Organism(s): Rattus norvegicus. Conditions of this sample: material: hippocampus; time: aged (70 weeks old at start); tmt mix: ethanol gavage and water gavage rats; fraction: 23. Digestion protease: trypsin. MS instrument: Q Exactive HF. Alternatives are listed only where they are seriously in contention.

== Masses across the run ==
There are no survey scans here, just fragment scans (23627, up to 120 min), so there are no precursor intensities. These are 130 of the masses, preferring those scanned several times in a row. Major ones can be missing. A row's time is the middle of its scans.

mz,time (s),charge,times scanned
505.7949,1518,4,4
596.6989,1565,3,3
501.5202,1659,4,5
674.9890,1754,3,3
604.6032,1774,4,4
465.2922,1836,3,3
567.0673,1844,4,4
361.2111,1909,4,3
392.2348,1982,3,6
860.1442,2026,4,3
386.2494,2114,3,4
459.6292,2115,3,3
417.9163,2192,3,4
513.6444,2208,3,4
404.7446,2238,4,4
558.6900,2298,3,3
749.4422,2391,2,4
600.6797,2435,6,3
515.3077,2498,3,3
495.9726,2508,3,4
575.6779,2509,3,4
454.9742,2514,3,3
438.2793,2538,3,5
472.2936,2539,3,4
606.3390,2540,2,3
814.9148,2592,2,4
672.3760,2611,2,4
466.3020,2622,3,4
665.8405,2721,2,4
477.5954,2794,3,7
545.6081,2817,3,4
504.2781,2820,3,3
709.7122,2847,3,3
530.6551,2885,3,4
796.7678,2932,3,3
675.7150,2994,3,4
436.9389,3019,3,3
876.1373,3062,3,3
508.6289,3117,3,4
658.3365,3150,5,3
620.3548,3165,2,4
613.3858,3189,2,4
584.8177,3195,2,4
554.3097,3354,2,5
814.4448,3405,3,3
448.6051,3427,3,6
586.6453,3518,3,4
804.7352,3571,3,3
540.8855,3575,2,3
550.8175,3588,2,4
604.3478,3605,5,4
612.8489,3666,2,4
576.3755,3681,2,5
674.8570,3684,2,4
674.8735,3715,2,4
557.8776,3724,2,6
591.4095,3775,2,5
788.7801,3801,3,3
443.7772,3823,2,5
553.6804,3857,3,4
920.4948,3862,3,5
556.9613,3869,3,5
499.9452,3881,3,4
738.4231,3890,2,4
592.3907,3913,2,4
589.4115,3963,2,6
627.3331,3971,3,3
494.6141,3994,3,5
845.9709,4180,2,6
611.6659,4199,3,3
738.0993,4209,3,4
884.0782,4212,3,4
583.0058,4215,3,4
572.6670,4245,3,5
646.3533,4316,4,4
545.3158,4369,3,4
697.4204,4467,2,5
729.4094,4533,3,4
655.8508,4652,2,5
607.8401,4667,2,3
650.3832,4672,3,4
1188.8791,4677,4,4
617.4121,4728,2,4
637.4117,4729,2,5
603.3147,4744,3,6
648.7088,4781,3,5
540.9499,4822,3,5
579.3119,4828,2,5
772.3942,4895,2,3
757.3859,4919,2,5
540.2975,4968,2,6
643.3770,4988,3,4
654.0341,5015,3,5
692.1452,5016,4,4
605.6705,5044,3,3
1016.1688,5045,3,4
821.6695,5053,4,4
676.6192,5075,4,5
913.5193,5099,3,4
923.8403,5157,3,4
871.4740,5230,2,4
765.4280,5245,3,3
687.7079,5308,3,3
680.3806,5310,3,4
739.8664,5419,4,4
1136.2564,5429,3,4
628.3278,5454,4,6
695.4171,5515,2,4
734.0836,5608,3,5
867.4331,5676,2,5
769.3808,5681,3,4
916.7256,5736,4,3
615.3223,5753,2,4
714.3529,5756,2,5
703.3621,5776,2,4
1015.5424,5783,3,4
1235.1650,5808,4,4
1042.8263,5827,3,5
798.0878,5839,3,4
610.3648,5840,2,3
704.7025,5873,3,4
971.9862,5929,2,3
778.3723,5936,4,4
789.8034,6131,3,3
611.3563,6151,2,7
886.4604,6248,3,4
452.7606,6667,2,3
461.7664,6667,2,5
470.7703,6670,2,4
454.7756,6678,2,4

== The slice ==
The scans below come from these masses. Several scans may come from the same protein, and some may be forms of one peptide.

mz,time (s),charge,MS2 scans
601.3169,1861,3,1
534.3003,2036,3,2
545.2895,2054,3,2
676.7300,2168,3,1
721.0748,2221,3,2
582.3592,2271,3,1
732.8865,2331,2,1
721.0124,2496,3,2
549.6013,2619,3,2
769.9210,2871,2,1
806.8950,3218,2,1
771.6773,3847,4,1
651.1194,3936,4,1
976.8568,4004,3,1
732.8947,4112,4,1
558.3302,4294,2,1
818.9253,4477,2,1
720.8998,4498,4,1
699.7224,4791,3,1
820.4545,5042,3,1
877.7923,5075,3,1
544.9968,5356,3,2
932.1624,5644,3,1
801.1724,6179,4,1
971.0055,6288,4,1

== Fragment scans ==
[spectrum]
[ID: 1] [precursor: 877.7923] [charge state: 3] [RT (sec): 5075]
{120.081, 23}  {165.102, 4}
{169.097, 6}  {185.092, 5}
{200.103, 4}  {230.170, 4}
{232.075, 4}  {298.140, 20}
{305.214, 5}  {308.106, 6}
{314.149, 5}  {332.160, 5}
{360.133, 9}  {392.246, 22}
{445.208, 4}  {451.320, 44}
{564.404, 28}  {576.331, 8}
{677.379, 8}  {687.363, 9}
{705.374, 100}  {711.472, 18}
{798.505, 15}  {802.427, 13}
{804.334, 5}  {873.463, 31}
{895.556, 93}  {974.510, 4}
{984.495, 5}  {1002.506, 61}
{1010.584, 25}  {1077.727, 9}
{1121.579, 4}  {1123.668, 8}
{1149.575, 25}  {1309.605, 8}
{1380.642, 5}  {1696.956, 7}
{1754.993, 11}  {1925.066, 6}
Top hit: (tmtpro)-SPSEPAEFC(cam)AQLDPSFIK(tmtpro), probability 99%
Protein: 3-mercaptopyruvate sulfurtransferase (Mpst, P97532)
Labelled peaks: [(451.320, "y(1)"), (564.404, "y(2)"), (711.472, "y(3)"), (798.505, "y(4)"), (895.556, "y(5)"), (1010.584, "y(6)"), (1123.668, "y(7)"), (392.246, "b(1)"), (576.331, "b(3)"), (705.374, "b(4)"), (802.427, "b(5)"), (873.463, "b(6)"), (1002.506, "b(7)"), (1149.575, "b(8)"), (1309.605, "b(9)"), (1380.642, "b(10)"), (687.363, "b(4)-H2O"), (984.495, "b(7)-H2O"), (677.379, "a(4)"), (974.510, "a(7)"), (1121.579, "a(8)"), (169.097, "internal PA"), (185.092, "internal PS"), (200.103, "internal AQ"), (232.075, "internal C(cam)A"), (298.140, "internal EPA"), (308.106, "internal FC(cam)"), (314.149, "internal PSF-H2O"), (332.160, "internal PSF"), (360.133, "internal C(cam)AQ"), (445.208, "internal PAEF"), (120.081, "imm(F)"), (305.214, "tag ion")]

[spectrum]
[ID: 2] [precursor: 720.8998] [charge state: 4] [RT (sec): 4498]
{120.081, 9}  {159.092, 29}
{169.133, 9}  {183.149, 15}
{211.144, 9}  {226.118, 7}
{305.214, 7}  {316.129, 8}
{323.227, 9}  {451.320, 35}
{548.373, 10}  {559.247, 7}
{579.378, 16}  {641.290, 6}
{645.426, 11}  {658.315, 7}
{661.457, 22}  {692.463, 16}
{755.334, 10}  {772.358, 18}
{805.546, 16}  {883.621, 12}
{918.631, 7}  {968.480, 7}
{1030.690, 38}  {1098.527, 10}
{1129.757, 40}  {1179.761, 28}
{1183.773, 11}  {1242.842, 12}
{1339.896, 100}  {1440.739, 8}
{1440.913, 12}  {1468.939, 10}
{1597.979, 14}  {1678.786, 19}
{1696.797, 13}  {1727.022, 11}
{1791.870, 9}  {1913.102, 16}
Top hit: TSQGNAVNPVWEEEPIVFK(tmtpro)K(tmtpro), probability 99%
Protein: 1-phosphatidylinositol 4,5-bisphosphate phosphodiesterase beta-1 (Plcb1, P10687)
Labelled peaks: [(451.320, "y(1)"), (883.621, "y(2)"), (1030.690, "y(3)"), (1129.757, "y(4)"), (1242.842, "y(5)"), (1339.896, "y(6)"), (1468.939, "y(7)"), (1597.979, "y(8)"), (1727.022, "y(9)"), (1913.102, "y(10)"), (559.247, "b(6)"), (658.315, "b(7)"), (772.358, "b(8)"), (968.480, "b(10)"), (641.290, "b(7)-NH3"), (755.334, "b(8)-NH3"), (183.149, "internal PI-CO"), (211.144, "internal PI"), (316.129, "internal WE"), (120.081, "imm(F)"), (159.092, "imm(W)"), (305.214, "tag ion")]

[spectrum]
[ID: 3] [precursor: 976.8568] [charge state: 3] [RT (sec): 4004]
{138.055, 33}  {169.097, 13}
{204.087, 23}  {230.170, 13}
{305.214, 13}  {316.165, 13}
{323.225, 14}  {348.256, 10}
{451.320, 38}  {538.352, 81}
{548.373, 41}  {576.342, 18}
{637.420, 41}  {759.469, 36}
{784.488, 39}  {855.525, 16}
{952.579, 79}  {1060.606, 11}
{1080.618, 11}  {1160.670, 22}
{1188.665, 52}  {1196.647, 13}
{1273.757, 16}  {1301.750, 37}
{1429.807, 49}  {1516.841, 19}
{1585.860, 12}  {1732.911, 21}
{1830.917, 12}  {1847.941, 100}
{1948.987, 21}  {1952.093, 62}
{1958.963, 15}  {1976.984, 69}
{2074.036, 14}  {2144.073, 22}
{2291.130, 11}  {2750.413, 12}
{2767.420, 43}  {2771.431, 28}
Top hit: (tmtpro)-RN(deam)GLLSNQLQSSEDEPAFVSK(tmtpro), probability 95%
Protein: A-type voltage-gated potassium channel KCND2 (Kcnd2, Q63881)
Labelled peaks: [(451.320, "y(1)"), (538.352, "y(2)"), (637.420, "y(3)"), (784.488, "y(4)"), (855.525, "y(5)"), (952.579, "y(6)"), (1196.647, "y(8)"), (576.342, "b(2)"), (1060.606, "b(7)"), (1188.665, "b(8)"), (1301.750, "b(9)"), (1429.807, "b(10)"), (1516.841, "b(11)"), (1732.911, "b(13)"), (1847.941, "b(14)"), (1976.984, "b(15)"), (2074.036, "b(16)"), (1585.860, "b(12)-H2O"), (1830.917, "b(14)-NH3"), (1958.963, "b(15)-H2O"), (1160.670, "a(8)"), (1273.757, "a(9)"), (1948.987, "a(15)"), (169.097, "internal PA"), (316.165, "internal PAF"), (305.214, "tag ion")]

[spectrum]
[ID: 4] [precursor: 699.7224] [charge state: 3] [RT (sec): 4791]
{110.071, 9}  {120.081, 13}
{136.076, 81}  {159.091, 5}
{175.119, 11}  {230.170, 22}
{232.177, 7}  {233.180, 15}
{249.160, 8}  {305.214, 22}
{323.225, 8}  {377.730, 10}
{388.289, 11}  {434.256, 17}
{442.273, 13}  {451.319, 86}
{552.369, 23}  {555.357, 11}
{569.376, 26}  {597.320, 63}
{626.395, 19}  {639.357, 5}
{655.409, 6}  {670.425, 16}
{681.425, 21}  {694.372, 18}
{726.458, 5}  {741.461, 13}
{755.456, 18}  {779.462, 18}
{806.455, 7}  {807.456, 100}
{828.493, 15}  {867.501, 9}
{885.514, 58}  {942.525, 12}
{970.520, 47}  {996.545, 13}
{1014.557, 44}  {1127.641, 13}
Top hit: (tmtpro)-EYPLYIEGSATPVVVR, probability 99%
Protein: FERM domain containing 4A (Frmd4a, A0A8I6AR03)
Labelled peaks: [(175.119, "y(1)"), (569.376, "y(5)"), (670.425, "y(6)"), (741.461, "y(7)"), (828.493, "y(8)"), (885.514, "y(9)"), (1014.557, "y(10)"), (1127.641, "y(11)"), (434.256, "b(1)"), (597.320, "b(2)"), (694.372, "b(3)"), (807.456, "b(4)"), (970.520, "b(5)"), (867.501, "y(9)-H2O"), (996.545, "y(10)-H2O"), (779.462, "a(4)"), (942.525, "a(5)"), (136.076, "imm(Y)"), (305.214, "tag ion")]

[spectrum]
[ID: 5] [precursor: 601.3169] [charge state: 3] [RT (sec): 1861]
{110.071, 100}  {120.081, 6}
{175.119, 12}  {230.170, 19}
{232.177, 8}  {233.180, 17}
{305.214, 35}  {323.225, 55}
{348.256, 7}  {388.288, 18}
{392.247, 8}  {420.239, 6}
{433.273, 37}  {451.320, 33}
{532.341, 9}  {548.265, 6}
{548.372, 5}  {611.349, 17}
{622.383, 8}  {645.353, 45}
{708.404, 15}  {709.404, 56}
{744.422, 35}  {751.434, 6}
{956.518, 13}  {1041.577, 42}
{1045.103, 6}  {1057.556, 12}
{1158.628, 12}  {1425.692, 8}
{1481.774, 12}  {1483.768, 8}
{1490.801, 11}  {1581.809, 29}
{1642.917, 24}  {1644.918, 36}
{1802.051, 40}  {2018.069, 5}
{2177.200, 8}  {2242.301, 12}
Top hit: no peptide assigned

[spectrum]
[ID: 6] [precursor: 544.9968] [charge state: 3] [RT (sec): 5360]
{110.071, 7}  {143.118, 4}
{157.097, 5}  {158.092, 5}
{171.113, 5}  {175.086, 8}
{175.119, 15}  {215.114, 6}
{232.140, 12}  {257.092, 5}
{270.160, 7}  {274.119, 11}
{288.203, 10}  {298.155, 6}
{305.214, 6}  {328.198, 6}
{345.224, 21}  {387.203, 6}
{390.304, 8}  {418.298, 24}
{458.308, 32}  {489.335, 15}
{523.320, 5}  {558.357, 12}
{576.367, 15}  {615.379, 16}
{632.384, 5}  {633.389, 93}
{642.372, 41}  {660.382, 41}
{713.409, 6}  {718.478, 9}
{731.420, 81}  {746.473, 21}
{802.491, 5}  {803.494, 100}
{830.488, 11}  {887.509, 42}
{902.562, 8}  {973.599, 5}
Top hit: (tmtpro)-IASGLGVAW(ox)IIGR, probability 90%
Protein: Microsomal glutathione S-transferase 3 (Mgst3, D4ADS4)
Labelled peaks: [(175.119, "y(1)"), (232.140, "y(2)"), (345.224, "y(3)"), (458.308, "y(4)"), (660.382, "y(5)"), (731.420, "y(6)"), (830.488, "y(7)"), (887.509, "y(8)"), (418.298, "b(1)"), (489.335, "b(2)"), (576.367, "b(3)"), (633.389, "b(4)"), (746.473, "b(5)"), (803.494, "b(6)"), (902.562, "b(7)"), (973.599, "b(8)"), (158.092, "y(1)-NH3"), (215.114, "y(2)-NH3"), (328.198, "y(3)-NH3"), (558.357, "b(3)-H2O"), (615.379, "b(4)-H2O"), (390.304, "a(1)"), (718.478, "a(5)"), (143.118, "internal GL-CO"), (157.097, "internal GV"), (171.113, "internal GL"), (274.119, "internal AW(ox)"), (387.203, "internal AW(ox)I"), (305.214, "tag ion")]

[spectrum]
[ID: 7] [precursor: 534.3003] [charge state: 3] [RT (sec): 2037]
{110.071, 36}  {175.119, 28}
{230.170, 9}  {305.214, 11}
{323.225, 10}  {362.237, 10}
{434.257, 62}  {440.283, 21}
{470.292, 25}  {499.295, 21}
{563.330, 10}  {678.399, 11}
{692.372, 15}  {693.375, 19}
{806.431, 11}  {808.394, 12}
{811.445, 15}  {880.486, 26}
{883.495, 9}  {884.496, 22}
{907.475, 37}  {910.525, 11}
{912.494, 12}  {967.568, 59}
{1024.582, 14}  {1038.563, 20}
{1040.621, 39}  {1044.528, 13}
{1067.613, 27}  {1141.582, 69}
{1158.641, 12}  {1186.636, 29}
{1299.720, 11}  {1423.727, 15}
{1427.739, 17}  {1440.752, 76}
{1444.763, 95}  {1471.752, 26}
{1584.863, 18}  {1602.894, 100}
Top hit: (tmtpro)-RPHVDEFLQR, probability 90%
Protein: protein-serine/threonine phosphatase (Ctdsp1, F7F6Y7)
Labelled peaks: [(175.119, "y(1)"), (563.330, "y(4)"), (692.372, "y(5)"), (1038.563, "b(6)"), (678.399, "b(3)-NH3"), (110.071, "imm(H)"), (305.214, "tag ion")]

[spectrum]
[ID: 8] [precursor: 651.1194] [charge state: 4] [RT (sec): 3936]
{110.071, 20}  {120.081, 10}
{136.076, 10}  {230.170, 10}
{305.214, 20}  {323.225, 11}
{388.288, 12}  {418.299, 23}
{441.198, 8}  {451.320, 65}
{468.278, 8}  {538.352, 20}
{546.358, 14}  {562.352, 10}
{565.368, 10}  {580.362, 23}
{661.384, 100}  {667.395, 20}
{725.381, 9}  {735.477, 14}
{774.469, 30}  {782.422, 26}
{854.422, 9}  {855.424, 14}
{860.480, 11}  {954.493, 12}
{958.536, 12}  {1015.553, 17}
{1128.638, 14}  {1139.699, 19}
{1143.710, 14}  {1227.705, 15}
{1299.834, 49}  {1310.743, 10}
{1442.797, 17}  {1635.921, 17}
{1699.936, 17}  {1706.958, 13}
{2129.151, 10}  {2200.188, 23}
Top hit: (tmtpro)-LQDLQGEK(tmtpro)DALDSEK(tmtpro), probability 99%
Protein: Protein diaphanous homolog 1 (Diaph1, F1M775)
Labelled peaks: [(451.320, "y(1)"), (580.362, "y(2)"), (667.395, "y(3)"), (782.422, "y(4)"), (1699.936, "y(10)"), (418.299, "b(1)"), (546.358, "b(2)"), (661.384, "b(3)"), (774.469, "b(4)"), (1635.921, "b(9)"), (1706.958, "b(10)"), (562.352, "y(2)-H2O"), (305.214, "tag ion")]

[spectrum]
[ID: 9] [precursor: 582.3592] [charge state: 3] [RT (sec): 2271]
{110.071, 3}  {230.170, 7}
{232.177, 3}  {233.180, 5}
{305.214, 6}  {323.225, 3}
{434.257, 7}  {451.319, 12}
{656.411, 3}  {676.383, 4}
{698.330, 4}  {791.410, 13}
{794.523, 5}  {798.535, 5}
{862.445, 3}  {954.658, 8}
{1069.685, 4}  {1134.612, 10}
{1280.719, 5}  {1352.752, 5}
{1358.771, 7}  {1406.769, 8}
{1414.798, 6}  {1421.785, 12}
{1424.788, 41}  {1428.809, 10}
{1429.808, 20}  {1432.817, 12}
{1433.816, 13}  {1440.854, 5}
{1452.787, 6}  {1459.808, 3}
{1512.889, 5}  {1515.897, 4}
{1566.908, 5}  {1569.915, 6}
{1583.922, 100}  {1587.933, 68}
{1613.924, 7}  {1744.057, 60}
Top hit: (tmtpro)-ELEDAK(tmtpro)K(tmtpro), probability 90%
Protein: Protein diaphanous homolog 1 (Diaph1, F1M775)
Labelled peaks: [(451.319, "y(1)"), (954.658, "y(3)"), (1069.685, "y(4)"), (656.411, "y(6)^2+"), (434.257, "b(1)"), (676.383, "b(3)"), (791.410, "b(4)"), (862.445, "b(5)"), (305.214, "tag ion")]

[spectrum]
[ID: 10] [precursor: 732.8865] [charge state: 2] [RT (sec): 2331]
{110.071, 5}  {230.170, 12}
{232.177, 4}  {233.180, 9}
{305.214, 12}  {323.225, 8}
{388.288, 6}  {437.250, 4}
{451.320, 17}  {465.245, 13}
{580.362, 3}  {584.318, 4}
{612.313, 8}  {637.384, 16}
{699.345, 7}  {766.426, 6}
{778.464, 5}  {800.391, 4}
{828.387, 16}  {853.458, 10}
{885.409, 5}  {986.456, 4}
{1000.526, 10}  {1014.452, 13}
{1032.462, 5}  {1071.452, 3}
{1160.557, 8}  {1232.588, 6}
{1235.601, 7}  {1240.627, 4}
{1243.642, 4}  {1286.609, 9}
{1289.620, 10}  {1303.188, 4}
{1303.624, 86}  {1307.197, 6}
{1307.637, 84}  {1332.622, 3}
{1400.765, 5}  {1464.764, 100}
Top hit: (tmtpro)-C(cam)FSEGEK(tmtpro), probability 99%
Protein: ubiquitinyl hydrolase 1 (Usp32, A0ABK0LXJ2)
Labelled peaks: [(451.320, "y(1)"), (580.362, "y(2)"), (637.384, "y(3)"), (766.426, "y(4)"), (853.458, "y(5)"), (1000.526, "y(6)"), (465.245, "b(1)"), (612.313, "b(2)"), (699.345, "b(3)"), (828.387, "b(4)"), (885.409, "b(5)"), (1014.452, "b(6)"), (437.250, "a(1)"), (584.318, "a(2)"), (800.391, "a(4)"), (986.456, "a(6)"), (1464.764, "parent"), (305.214, "tag ion")]

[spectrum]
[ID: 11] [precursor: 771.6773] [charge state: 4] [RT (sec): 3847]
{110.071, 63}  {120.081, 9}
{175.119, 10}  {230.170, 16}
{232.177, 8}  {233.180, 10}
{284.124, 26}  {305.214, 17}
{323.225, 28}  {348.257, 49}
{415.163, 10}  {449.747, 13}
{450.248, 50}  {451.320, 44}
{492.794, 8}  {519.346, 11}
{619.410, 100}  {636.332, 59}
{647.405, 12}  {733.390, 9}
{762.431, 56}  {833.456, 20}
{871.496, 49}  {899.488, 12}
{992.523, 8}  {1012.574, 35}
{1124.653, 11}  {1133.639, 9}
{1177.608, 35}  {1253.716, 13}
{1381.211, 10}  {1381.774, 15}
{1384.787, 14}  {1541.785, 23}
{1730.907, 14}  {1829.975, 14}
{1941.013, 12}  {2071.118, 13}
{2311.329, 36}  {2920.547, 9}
Top hit: (tmtpro)-TIQDHLLQVEESK(tmtpro)DQMEK(tmtpro), probability 90%
Protein: Nucleoprotein TPR (Tpr, F1MA98)
Labelled peaks: [(451.320, "y(1)"), (519.346, "b(2)"), (647.405, "b(3)"), (762.431, "b(4)"), (899.488, "b(5)"), (450.248, "b(5)^2+"), (1012.574, "b(6)"), (1253.716, "b(8)"), (1941.013, "y(11)-H2O"), (619.410, "a(3)"), (871.496, "a(5)"), (110.071, "imm(H)"), (305.214, "tag ion")]

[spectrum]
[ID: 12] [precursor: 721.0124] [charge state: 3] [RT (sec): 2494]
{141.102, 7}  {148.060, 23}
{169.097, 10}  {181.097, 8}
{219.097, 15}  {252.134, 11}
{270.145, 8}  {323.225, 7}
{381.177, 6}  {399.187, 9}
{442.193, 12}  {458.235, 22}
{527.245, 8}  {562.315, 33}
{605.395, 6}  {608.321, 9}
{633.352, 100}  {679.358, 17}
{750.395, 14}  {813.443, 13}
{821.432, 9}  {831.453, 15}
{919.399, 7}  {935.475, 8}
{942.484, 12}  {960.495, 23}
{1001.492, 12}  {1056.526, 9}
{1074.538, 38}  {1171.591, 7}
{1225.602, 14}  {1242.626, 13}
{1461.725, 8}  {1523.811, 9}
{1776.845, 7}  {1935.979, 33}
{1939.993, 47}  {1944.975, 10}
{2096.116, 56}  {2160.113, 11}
Top hit: (tmtpro)-AGEAPTENPAPATEQSSAE, probability 99%
Protein: Y-box-binding protein 3 (Ybx3, Q62764)
Labelled peaks: [(148.060, "y(1)"), (219.097, "y(2)"), (919.399, "y(9)"), (562.315, "b(3)"), (633.352, "b(4)"), (831.453, "b(6)"), (960.495, "b(7)"), (1074.538, "b(8)"), (1171.591, "b(9)"), (1242.626, "b(10)"), (813.443, "b(6)-H2O"), (942.484, "b(7)-H2O"), (1056.526, "b(8)-H2O"), (1225.602, "b(10)-NH3"), (141.102, "internal AP-CO"), (169.097, "internal AP"), (252.134, "internal APT-H2O"), (270.145, "internal APT"), (399.187, "internal EAPT"), (442.193, "internal PTEN"), (527.245, "internal PATEQ")]

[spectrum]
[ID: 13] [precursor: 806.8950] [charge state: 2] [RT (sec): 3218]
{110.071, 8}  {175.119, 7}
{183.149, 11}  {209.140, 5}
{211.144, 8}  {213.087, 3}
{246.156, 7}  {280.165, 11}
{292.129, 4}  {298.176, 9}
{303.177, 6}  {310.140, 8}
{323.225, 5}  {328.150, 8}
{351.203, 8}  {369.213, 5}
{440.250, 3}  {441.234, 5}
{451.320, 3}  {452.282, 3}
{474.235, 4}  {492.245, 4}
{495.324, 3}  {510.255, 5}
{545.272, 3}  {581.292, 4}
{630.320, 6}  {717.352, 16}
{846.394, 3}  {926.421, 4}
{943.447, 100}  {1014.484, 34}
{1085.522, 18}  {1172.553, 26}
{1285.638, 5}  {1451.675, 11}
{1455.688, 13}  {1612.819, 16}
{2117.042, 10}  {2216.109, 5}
Top hit: (ac)-STPLSAAPESPTEGAR, probability 99%
Protein: LBH domain containing 2 (Lbhd2, A0ABK0LLT7)
Labelled peaks: [(175.119, "y(1)"), (246.156, "y(2)"), (303.177, "y(3)"), (630.320, "y(6)"), (717.352, "y(7)"), (846.394, "y(8)"), (943.447, "y(9)"), (1014.484, "y(10)"), (1085.522, "y(11)"), (1172.553, "y(12)"), (1285.638, "y(13)"), (328.150, "b(3)"), (441.234, "b(4)"), (926.421, "y(9)-NH3"), (213.087, "b(2)-H2O"), (310.140, "b(3)-H2O"), (510.255, "b(5)-H2O"), (581.292, "b(6)-H2O"), (183.149, "internal PL-CO"), (211.144, "internal PL"), (280.165, "internal PLS-H2O"), (298.176, "internal PLS"), (369.213, "internal PLSA"), (440.250, "internal PLSAA")]

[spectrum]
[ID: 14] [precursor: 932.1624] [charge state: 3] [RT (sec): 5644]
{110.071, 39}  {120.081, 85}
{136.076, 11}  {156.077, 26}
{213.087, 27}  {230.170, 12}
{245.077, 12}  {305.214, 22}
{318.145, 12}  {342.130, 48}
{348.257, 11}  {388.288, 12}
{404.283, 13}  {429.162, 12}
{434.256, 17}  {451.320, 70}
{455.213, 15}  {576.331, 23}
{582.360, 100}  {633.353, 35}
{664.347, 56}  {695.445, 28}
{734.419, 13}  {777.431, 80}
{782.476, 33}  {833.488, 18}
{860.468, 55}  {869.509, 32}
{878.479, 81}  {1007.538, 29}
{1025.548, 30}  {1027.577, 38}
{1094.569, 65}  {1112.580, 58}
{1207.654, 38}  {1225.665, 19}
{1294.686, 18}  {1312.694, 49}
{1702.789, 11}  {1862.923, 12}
Top hit: (tmtpro)-ETELTFSLSPDELGTSSIMK(tmtpro) with an M+1 precursor, probability 99%
Protein: Vacuolar protein sorting 13 homolog D (Vps13d, A0A8I6GHP9)
Labelled peaks: [(451.320, "y(1)"), (582.360, "y(2)"), (695.445, "y(3)"), (782.476, "y(4)"), (869.509, "y(5)"), (1027.577, "y(7)"), (434.256, "b(1)"), (664.347, "b(3)"), (777.431, "b(4)"), (878.479, "b(5)"), (1025.548, "b(6)"), (1112.580, "b(7)"), (1225.665, "b(8)"), (1312.694, "b(9)"), (860.468, "b(5)-H2O"), (1007.538, "b(6)-H2O"), (1094.569, "b(7)-H2O"), (1207.654, "b(8)-H2O"), (1294.686, "b(9)-H2O"), (213.087, "internal PD"), (245.077, "internal DE"), (342.130, "internal PDE"), (429.162, "internal SPDE"), (455.213, "internal PDEL"), (120.081, "imm(F)"), (305.214, "tag ion")]

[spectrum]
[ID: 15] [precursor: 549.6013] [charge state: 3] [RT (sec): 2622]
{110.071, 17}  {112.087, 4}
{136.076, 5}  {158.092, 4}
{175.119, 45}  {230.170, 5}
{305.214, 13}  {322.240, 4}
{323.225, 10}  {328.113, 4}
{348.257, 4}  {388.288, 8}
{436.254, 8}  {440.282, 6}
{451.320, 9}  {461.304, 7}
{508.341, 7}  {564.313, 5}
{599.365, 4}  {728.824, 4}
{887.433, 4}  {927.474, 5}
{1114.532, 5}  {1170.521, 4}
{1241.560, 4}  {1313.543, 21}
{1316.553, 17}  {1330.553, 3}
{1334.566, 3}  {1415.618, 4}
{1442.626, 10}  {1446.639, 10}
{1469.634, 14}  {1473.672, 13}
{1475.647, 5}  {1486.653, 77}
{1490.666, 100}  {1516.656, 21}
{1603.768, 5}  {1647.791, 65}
Top hit: unidentified

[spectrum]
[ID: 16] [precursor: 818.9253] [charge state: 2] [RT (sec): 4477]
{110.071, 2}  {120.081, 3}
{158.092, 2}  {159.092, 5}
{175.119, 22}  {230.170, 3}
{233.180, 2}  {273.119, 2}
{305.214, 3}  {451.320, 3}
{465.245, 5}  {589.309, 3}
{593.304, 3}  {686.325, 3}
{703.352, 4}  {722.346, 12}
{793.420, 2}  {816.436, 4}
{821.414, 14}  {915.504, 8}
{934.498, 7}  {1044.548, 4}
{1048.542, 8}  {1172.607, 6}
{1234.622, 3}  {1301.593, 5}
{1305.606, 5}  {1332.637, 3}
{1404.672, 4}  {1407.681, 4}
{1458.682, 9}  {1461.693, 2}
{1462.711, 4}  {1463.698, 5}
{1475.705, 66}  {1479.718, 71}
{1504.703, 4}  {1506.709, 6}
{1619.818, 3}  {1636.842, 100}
Top hit: (tmtpro)-C(cam)QEVINWLDR, probability 99%
Protein: Heat shock-related 70 kDa protein 2 (Hspa2, P14659)
Labelled peaks: [(175.119, "y(1)"), (589.309, "y(4)"), (703.352, "y(5)"), (816.436, "y(6)"), (915.504, "y(7)"), (1044.548, "y(8)"), (1172.607, "y(9)"), (465.245, "b(1)"), (593.304, "b(2)"), (722.346, "b(3)"), (821.414, "b(4)"), (934.498, "b(5)"), (1048.542, "b(6)"), (1234.622, "b(7)"), (158.092, "y(1)-NH3"), (273.119, "y(2)-NH3"), (686.325, "y(5)-NH3"), (793.420, "a(4)"), (1636.842, "parent"), (159.092, "imm(W)"), (305.214, "tag ion")]

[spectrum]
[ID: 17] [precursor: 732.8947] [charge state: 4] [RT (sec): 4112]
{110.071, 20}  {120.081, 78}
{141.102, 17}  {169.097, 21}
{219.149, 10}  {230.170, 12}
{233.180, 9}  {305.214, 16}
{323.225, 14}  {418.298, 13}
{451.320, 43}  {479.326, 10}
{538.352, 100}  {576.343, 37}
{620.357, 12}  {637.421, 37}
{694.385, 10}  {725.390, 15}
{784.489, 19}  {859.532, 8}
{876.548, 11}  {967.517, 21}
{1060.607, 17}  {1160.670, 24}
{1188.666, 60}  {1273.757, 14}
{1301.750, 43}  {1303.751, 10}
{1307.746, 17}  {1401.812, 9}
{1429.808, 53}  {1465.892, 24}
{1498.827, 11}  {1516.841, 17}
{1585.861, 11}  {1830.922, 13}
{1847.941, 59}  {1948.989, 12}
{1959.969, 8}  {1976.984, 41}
The same neutral mass as scan 3, in a different charge state, but 2 min later. The peaks in common include that scan's b(10), b(11), b(14), b(15), y(1), y(2), y(3) and y(4).
Top hit: (tmtpro)-RN(deam)GLLSNQLQSSEDEPAFVSK(tmtpro), probability 98%
Protein: A-type voltage-gated potassium channel KCND2 (Kcnd2, Q63881)
Labelled peaks: [(451.320, "y(1)"), (538.352, "y(2)"), (637.421, "y(3)"), (784.489, "y(4)"), (576.343, "b(2)"), (859.532, "b(5)"), (1060.607, "b(7)"), (1188.666, "b(8)"), (1301.750, "b(9)"), (1429.808, "b(10)"), (1516.841, "b(11)"), (1847.941, "b(14)"), (1976.984, "b(15)"), (1498.827, "b(11)-H2O"), (1585.861, "b(12)-H2O"), (1830.922, "b(14)-NH3"), (1959.969, "b(15)-NH3"), (1160.670, "a(8)"), (1273.757, "a(9)"), (1401.812, "a(10)"), (1948.989, "a(15)"), (141.102, "internal PA-CO"), (169.097, "internal PA"), (120.081, "imm(F)"), (305.214, "tag ion")]

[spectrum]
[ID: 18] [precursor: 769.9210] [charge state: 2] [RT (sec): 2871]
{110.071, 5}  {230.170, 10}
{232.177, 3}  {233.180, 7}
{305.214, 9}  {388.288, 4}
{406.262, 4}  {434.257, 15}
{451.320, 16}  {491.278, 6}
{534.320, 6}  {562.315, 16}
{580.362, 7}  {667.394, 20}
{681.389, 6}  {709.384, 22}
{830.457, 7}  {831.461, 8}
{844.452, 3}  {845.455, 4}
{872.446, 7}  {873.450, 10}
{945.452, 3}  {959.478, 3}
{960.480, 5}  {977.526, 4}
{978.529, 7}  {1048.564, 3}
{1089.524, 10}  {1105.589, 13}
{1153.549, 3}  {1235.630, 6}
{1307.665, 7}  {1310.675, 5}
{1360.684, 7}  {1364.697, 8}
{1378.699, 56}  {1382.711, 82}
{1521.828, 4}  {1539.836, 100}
Top hit: (tmtpro)-EGAFYSEK(tmtpro), probability 99%
Protein: Acid sphingomyelinase-like phosphodiesterase (Smpdl3b, Q4V7D9)
Labelled peaks: [(451.320, "y(1)"), (580.362, "y(2)"), (667.394, "y(3)"), (830.457, "y(4)"), (977.526, "y(5)"), (1048.564, "y(6)"), (1105.589, "y(7)"), (434.257, "b(1)"), (491.278, "b(2)"), (562.315, "b(3)"), (709.384, "b(4)"), (872.446, "b(5)"), (959.478, "b(6)"), (406.262, "a(1)"), (534.320, "a(3)"), (681.389, "a(4)"), (844.452, "a(5)"), (305.214, "tag ion")]

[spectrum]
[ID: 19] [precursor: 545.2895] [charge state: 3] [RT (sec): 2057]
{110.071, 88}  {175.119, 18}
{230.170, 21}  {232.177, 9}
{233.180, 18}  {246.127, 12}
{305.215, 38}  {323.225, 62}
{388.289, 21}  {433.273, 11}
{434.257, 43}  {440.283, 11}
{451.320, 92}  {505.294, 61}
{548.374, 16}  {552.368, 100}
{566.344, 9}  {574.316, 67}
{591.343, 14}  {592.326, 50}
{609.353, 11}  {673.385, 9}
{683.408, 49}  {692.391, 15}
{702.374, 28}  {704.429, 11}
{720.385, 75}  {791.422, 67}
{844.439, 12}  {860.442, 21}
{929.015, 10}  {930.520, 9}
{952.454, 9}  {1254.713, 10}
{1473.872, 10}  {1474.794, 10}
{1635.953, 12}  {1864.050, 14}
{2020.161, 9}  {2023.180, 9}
Top hit: (tmtpro)-EASQAC(cam)MTK(tmtpro), probability 99%
Protein: Ankyrin 1 (Ank1, A0A8I5ZJ94)
Labelled peaks: [(451.320, "y(1)"), (552.368, "y(2)"), (683.408, "y(3)"), (434.257, "b(1)"), (505.294, "b(2)"), (592.326, "b(3)"), (720.385, "b(4)"), (791.422, "b(5)"), (574.316, "b(3)-H2O"), (702.374, "b(4)-H2O"), (692.391, "a(4)"), (305.215, "tag ion")]

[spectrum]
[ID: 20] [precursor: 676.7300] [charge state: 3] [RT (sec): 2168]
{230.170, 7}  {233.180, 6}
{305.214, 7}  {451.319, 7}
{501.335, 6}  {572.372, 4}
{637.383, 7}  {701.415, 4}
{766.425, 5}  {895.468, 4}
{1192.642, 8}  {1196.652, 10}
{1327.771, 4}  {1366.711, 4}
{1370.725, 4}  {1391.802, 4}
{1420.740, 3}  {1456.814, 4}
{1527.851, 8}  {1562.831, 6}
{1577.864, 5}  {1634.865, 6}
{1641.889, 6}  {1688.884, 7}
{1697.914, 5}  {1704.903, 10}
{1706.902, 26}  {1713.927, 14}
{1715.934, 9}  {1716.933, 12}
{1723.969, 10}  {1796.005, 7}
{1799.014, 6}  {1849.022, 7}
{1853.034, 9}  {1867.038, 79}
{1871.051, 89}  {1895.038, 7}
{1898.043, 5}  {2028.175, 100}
Top hit: (tmtpro)-PVAEK(tmtpro)EEGEK(tmtpro), probability 90%
Protein: Family with sequence similarity 114, member A2 (Fam114a2, A0ABK0LAK6)
Labelled peaks: [(451.319, "y(1)"), (637.383, "y(3)"), (766.425, "y(4)"), (895.468, "y(5)"), (1327.771, "y(6)"), (1456.814, "y(7)"), (1527.851, "y(8)"), (501.335, "b(2)"), (572.372, "b(3)"), (701.415, "b(4)"), (1391.802, "b(7)"), (1577.864, "b(9)"), (2028.175, "parent"), (305.214, "tag ion")]

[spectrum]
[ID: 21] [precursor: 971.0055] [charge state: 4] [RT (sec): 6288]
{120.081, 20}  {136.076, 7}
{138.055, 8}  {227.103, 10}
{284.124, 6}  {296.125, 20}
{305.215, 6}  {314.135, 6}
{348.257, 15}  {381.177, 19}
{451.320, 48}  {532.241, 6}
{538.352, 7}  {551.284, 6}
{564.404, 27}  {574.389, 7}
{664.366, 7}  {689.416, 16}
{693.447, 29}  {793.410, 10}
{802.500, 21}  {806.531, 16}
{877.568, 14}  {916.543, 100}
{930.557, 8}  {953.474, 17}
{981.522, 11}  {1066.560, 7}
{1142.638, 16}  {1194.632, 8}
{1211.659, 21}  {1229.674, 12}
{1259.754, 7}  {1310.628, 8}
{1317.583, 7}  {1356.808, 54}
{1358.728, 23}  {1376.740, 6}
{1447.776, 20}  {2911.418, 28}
Top hit: (tmtpro)-GIVDLNPESFAISLTC(cam)GDSEDPPADVAIELK(tmtpro), probability 99%
Protein: Galectin (Lgalsl, B4F7A3)
Labelled peaks: [(451.320, "y(1)"), (564.404, "y(2)"), (693.447, "y(3)"), (806.531, "y(4)"), (877.568, "y(5)"), (1259.754, "y(9)"), (1356.808, "y(10)"), (574.389, "b(3)"), (689.416, "b(4)"), (802.500, "b(5)"), (916.543, "b(6)"), (1142.638, "b(8)"), (1229.674, "b(9)"), (1376.740, "b(10)"), (1447.776, "b(11)"), (1211.659, "b(9)-H2O"), (1358.728, "b(10)-H2O"), (227.103, "internal PE"), (284.124, "internal PAD"), (296.125, "internal PES-H2O"), (314.135, "internal PES"), (381.177, "internal DPPA"), (532.241, "internal PESFA"), (551.284, "internal PPADVA"), (120.081, "imm(F)"), (305.215, "tag ion")]

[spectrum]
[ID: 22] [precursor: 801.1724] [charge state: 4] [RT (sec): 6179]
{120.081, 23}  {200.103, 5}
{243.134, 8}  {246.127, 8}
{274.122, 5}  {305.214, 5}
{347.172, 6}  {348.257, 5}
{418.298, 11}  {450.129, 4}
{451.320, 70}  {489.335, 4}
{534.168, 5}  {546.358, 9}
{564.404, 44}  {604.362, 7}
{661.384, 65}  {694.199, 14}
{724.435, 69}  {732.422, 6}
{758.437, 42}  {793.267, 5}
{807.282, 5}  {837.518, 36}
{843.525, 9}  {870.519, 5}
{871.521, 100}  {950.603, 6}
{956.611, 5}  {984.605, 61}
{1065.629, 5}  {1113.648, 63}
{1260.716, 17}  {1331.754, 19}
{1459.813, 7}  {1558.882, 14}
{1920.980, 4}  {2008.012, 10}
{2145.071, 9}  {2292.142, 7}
Top hit: (tmtpro)-IQDPLIEFAQVC(cam)SSDEDILC(cam)LK(tmtpro), probability 99%
Protein: SPT6 homolog, histone chaperone and transcription elongation factor (Supt6h, F1LR36)
Labelled peaks: [(451.320, "y(1)"), (564.404, "y(2)"), (724.435, "y(3)"), (837.518, "y(4)"), (950.603, "y(5)"), (1065.629, "y(6)"), (418.298, "b(1)"), (546.358, "b(2)"), (661.384, "b(3)"), (758.437, "b(4)"), (871.521, "b(5)"), (984.605, "b(6)"), (1113.648, "b(7)"), (1260.716, "b(8)"), (1331.754, "b(9)"), (1459.813, "b(10)"), (1558.882, "b(11)"), (2008.012, "b(15)"), (843.525, "a(5)"), (956.611, "a(6)"), (200.103, "internal AQ"), (243.134, "internal IE"), (246.127, "internal LC(cam)-CO"), (274.122, "internal LC(cam)"), (347.172, "internal FAQ"), (450.129, "internal C(cam)SSD"), (120.081, "imm(F)"), (305.214, "tag ion")]

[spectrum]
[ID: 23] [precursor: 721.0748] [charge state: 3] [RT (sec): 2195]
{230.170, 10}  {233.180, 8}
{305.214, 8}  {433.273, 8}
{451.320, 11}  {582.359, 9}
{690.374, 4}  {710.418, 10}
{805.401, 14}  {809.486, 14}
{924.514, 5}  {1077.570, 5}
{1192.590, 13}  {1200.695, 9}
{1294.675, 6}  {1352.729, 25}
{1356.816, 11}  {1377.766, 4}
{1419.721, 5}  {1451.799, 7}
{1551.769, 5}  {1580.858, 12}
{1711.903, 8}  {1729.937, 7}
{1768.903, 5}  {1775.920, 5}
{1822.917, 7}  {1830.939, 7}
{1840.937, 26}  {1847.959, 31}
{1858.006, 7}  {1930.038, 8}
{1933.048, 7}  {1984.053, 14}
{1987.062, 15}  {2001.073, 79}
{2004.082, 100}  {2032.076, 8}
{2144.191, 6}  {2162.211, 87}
Top hit: (tmtpro)-QQEDK(tmtpro)DVQMK(tmtpro), probability 99%
Protein: Disabled homolog 2-interacting protein (Dab2ip, Q6P730)
Labelled peaks: [(451.320, "y(1)"), (582.359, "y(2)"), (710.418, "y(3)"), (809.486, "y(4)"), (924.514, "y(5)"), (1356.816, "y(6)"), (433.273, "b(1)"), (690.374, "b(3)"), (805.401, "b(4)"), (1352.729, "b(6)"), (1451.799, "b(7)"), (1711.903, "y(9)-NH3"), (305.214, "tag ion")]

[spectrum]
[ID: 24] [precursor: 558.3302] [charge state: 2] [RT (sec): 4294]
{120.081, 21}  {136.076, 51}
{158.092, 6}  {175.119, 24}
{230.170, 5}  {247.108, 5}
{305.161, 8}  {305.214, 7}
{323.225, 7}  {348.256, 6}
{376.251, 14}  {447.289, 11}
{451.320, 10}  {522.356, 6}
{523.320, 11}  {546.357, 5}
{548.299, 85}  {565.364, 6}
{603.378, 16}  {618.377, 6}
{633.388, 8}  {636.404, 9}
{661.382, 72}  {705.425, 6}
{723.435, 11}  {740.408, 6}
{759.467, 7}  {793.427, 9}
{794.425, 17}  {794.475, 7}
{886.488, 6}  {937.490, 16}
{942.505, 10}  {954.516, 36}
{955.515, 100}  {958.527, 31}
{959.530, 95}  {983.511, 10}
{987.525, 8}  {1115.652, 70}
Top hit: (tmtpro)-AFLSAFR, probability 99%
Protein: Neuropeptide Y receptor type 2 (Npy2r, Q9ERC0)
Labelled peaks: [(175.119, "y(1)"), (740.408, "y(6)"), (376.251, "b(1)"), (523.320, "b(2)"), (636.404, "b(3)"), (723.435, "b(4)"), (794.475, "b(5)"), (158.092, "y(1)-NH3"), (305.161, "y(2)-NH3"), (705.425, "b(4)-H2O"), (348.256, "a(1)"), (1115.652, "parent"), (120.081, "imm(F)"), (305.214, "tag ion")]

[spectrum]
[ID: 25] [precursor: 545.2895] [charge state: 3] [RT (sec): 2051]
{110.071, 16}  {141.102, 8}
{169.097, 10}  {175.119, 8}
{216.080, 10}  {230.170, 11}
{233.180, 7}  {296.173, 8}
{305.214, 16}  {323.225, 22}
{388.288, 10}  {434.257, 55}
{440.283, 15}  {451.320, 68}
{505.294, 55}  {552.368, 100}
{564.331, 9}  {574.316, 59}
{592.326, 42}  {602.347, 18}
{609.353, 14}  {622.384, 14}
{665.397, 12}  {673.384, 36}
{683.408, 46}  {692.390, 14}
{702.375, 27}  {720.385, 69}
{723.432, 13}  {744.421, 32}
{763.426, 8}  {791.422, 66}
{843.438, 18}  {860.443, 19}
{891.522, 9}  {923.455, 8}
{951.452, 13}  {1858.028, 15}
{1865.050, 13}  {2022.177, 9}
Same precursor as scan 19 and at about the same time. The peaks in common include that scan's b(1), b(2), b(3), b(4), b(5), y(1), y(2) and y(3).
Top hit: (tmtpro)-EASQAC(cam)MTK(tmtpro), probability 99%
Protein: Ankyrin 1 (Ank1, A0A8I5ZJ94)
Labelled peaks: [(451.320, "y(1)"), (552.368, "y(2)"), (683.408, "y(3)"), (843.438, "y(4)"), (434.257, "b(1)"), (505.294, "b(2)"), (592.326, "b(3)"), (720.385, "b(4)"), (791.422, "b(5)"), (951.452, "b(6)"), (665.397, "y(3)-H2O"), (574.316, "b(3)-H2O"), (702.375, "b(4)-H2O"), (564.331, "a(3)"), (692.390, "a(4)"), (763.426, "a(5)"), (923.455, "a(6)"), (305.214, "tag ion")]

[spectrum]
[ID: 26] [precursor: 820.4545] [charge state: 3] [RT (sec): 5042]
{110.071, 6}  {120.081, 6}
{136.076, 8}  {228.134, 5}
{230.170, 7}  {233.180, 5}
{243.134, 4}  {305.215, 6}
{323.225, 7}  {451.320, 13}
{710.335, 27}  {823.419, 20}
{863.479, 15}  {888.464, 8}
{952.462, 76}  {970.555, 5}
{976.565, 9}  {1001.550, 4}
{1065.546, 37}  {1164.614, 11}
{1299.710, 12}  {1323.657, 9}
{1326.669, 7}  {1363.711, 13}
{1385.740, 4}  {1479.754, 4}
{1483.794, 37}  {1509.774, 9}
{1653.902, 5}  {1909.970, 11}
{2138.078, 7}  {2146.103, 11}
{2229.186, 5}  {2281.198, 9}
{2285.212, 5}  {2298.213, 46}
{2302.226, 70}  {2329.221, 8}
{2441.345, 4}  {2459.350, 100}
Top hit: (tmtpro)-AETSLGIPSPTEISAEVK(tmtpro) plus a sodium ion in place of a proton (+21.982 Da), site not determined, probability 40%; or something else, probability 60%
Protein: Family with sequence similarity 114, member A2 (Fam114a2, A0ABK0LAK6), if the peptide is right
Labelled peaks: [(451.320, "y(1)"), (1299.710, "y(9)"), (1483.794, "y(11)"), (1653.902, "y(13)"), (863.479, "b(6)"), (976.565, "b(7)"), (1509.774, "b(12)"), (1909.970, "b(16)"), (2459.350, "parent"), (305.215, "tag ion")]

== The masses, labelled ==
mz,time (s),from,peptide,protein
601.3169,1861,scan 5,not assigned,-
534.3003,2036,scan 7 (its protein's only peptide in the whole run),(tmtpro)-RPHVDEFLQR,Ctdsp1 (rests on one peptide)
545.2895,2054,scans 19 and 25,(tmtpro)-EASQAC(cam)MTK(tmtpro),Ank1
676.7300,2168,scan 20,(tmtpro)-PVAEK(tmtpro)EEGEK(tmtpro),Fam114a2
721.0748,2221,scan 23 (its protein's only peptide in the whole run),(tmtpro)-QQEDK(tmtpro)DVQMK(tmtpro),Dab2ip (rests on one peptide)
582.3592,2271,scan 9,(tmtpro)-ELEDAK(tmtpro)K(tmtpro),Diaph1
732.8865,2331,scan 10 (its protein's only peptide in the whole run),(tmtpro)-C(cam)FSEGEK(tmtpro),Usp32 (rests on one peptide)
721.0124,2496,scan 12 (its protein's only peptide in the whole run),(tmtpro)-AGEAPTENPAPATEQSSAE,Ybx3 (rests on one peptide)
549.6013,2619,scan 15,not assigned,-
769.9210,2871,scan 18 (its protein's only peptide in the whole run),(tmtpro)-EGAFYSEK(tmtpro),Smpdl3b (rests on one peptide)
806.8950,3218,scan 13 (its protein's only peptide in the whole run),(ac)-STPLSAAPESPTEGAR,Lbhd2 (rests on one peptide)
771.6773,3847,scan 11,(tmtpro)-TIQDHLLQVEESK(tmtpro)DQMEK(tmtpro),Tpr
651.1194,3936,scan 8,(tmtpro)-LQDLQGEK(tmtpro)DALDSEK(tmtpro),Diaph1
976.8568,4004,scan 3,(tmtpro)-RN(deam)GLLSNQLQSSEDEPAFVSK(tmtpro),Kcnd2
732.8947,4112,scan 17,(tmtpro)-RN(deam)GLLSNQLQSSEDEPAFVSK(tmtpro),Kcnd2
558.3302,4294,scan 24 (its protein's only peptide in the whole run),(tmtpro)-AFLSAFR,Npy2r (rests on one peptide)
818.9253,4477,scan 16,(tmtpro)-C(cam)QEVINWLDR,Hspa2
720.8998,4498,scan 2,TSQGNAVNPVWEEEPIVFK(tmtpro)K(tmtpro),Plcb1
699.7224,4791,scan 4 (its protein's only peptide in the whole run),(tmtpro)-EYPLYIEGSATPVVVR,Frmd4a (rests on one peptide)
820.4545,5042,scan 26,(tmtpro)-AETSLGIPSPTEISAEVK(tmtpro) with a sodium ion in place of a proton (+21.982 Da); the site is not settled (only a guess),"Fam114a2, if the peptide is right"
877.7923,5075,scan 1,(tmtpro)-SPSEPAEFC(cam)AQLDPSFIK(tmtpro),Mpst
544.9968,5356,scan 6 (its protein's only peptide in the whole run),(tmtpro)-IASGLGVAW(ox)IIGR,Mgst3 (rests on one peptide)
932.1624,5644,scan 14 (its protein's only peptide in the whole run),(tmtpro)-ETELTFSLSPDELGTSSIMK(tmtpro) with an M+1 precursor,Vps13d (rests on one peptide)
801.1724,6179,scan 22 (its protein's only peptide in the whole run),(tmtpro)-IQDPLIEFAQVC(cam)SSDEDILC(cam)LK(tmtpro),Supt6h (rests on one peptide)
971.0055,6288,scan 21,(tmtpro)-GIVDLNPESFAISLTC(cam)GDSEDPPADVAIELK(tmtpro),Lgalsl

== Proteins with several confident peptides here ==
- Scans 8 and 9: 2 peptides of Protein diaphanous homolog 1 (Diaph1, F1M775). These scans cover residues 513-527 and 554-560 of its 1265 residues.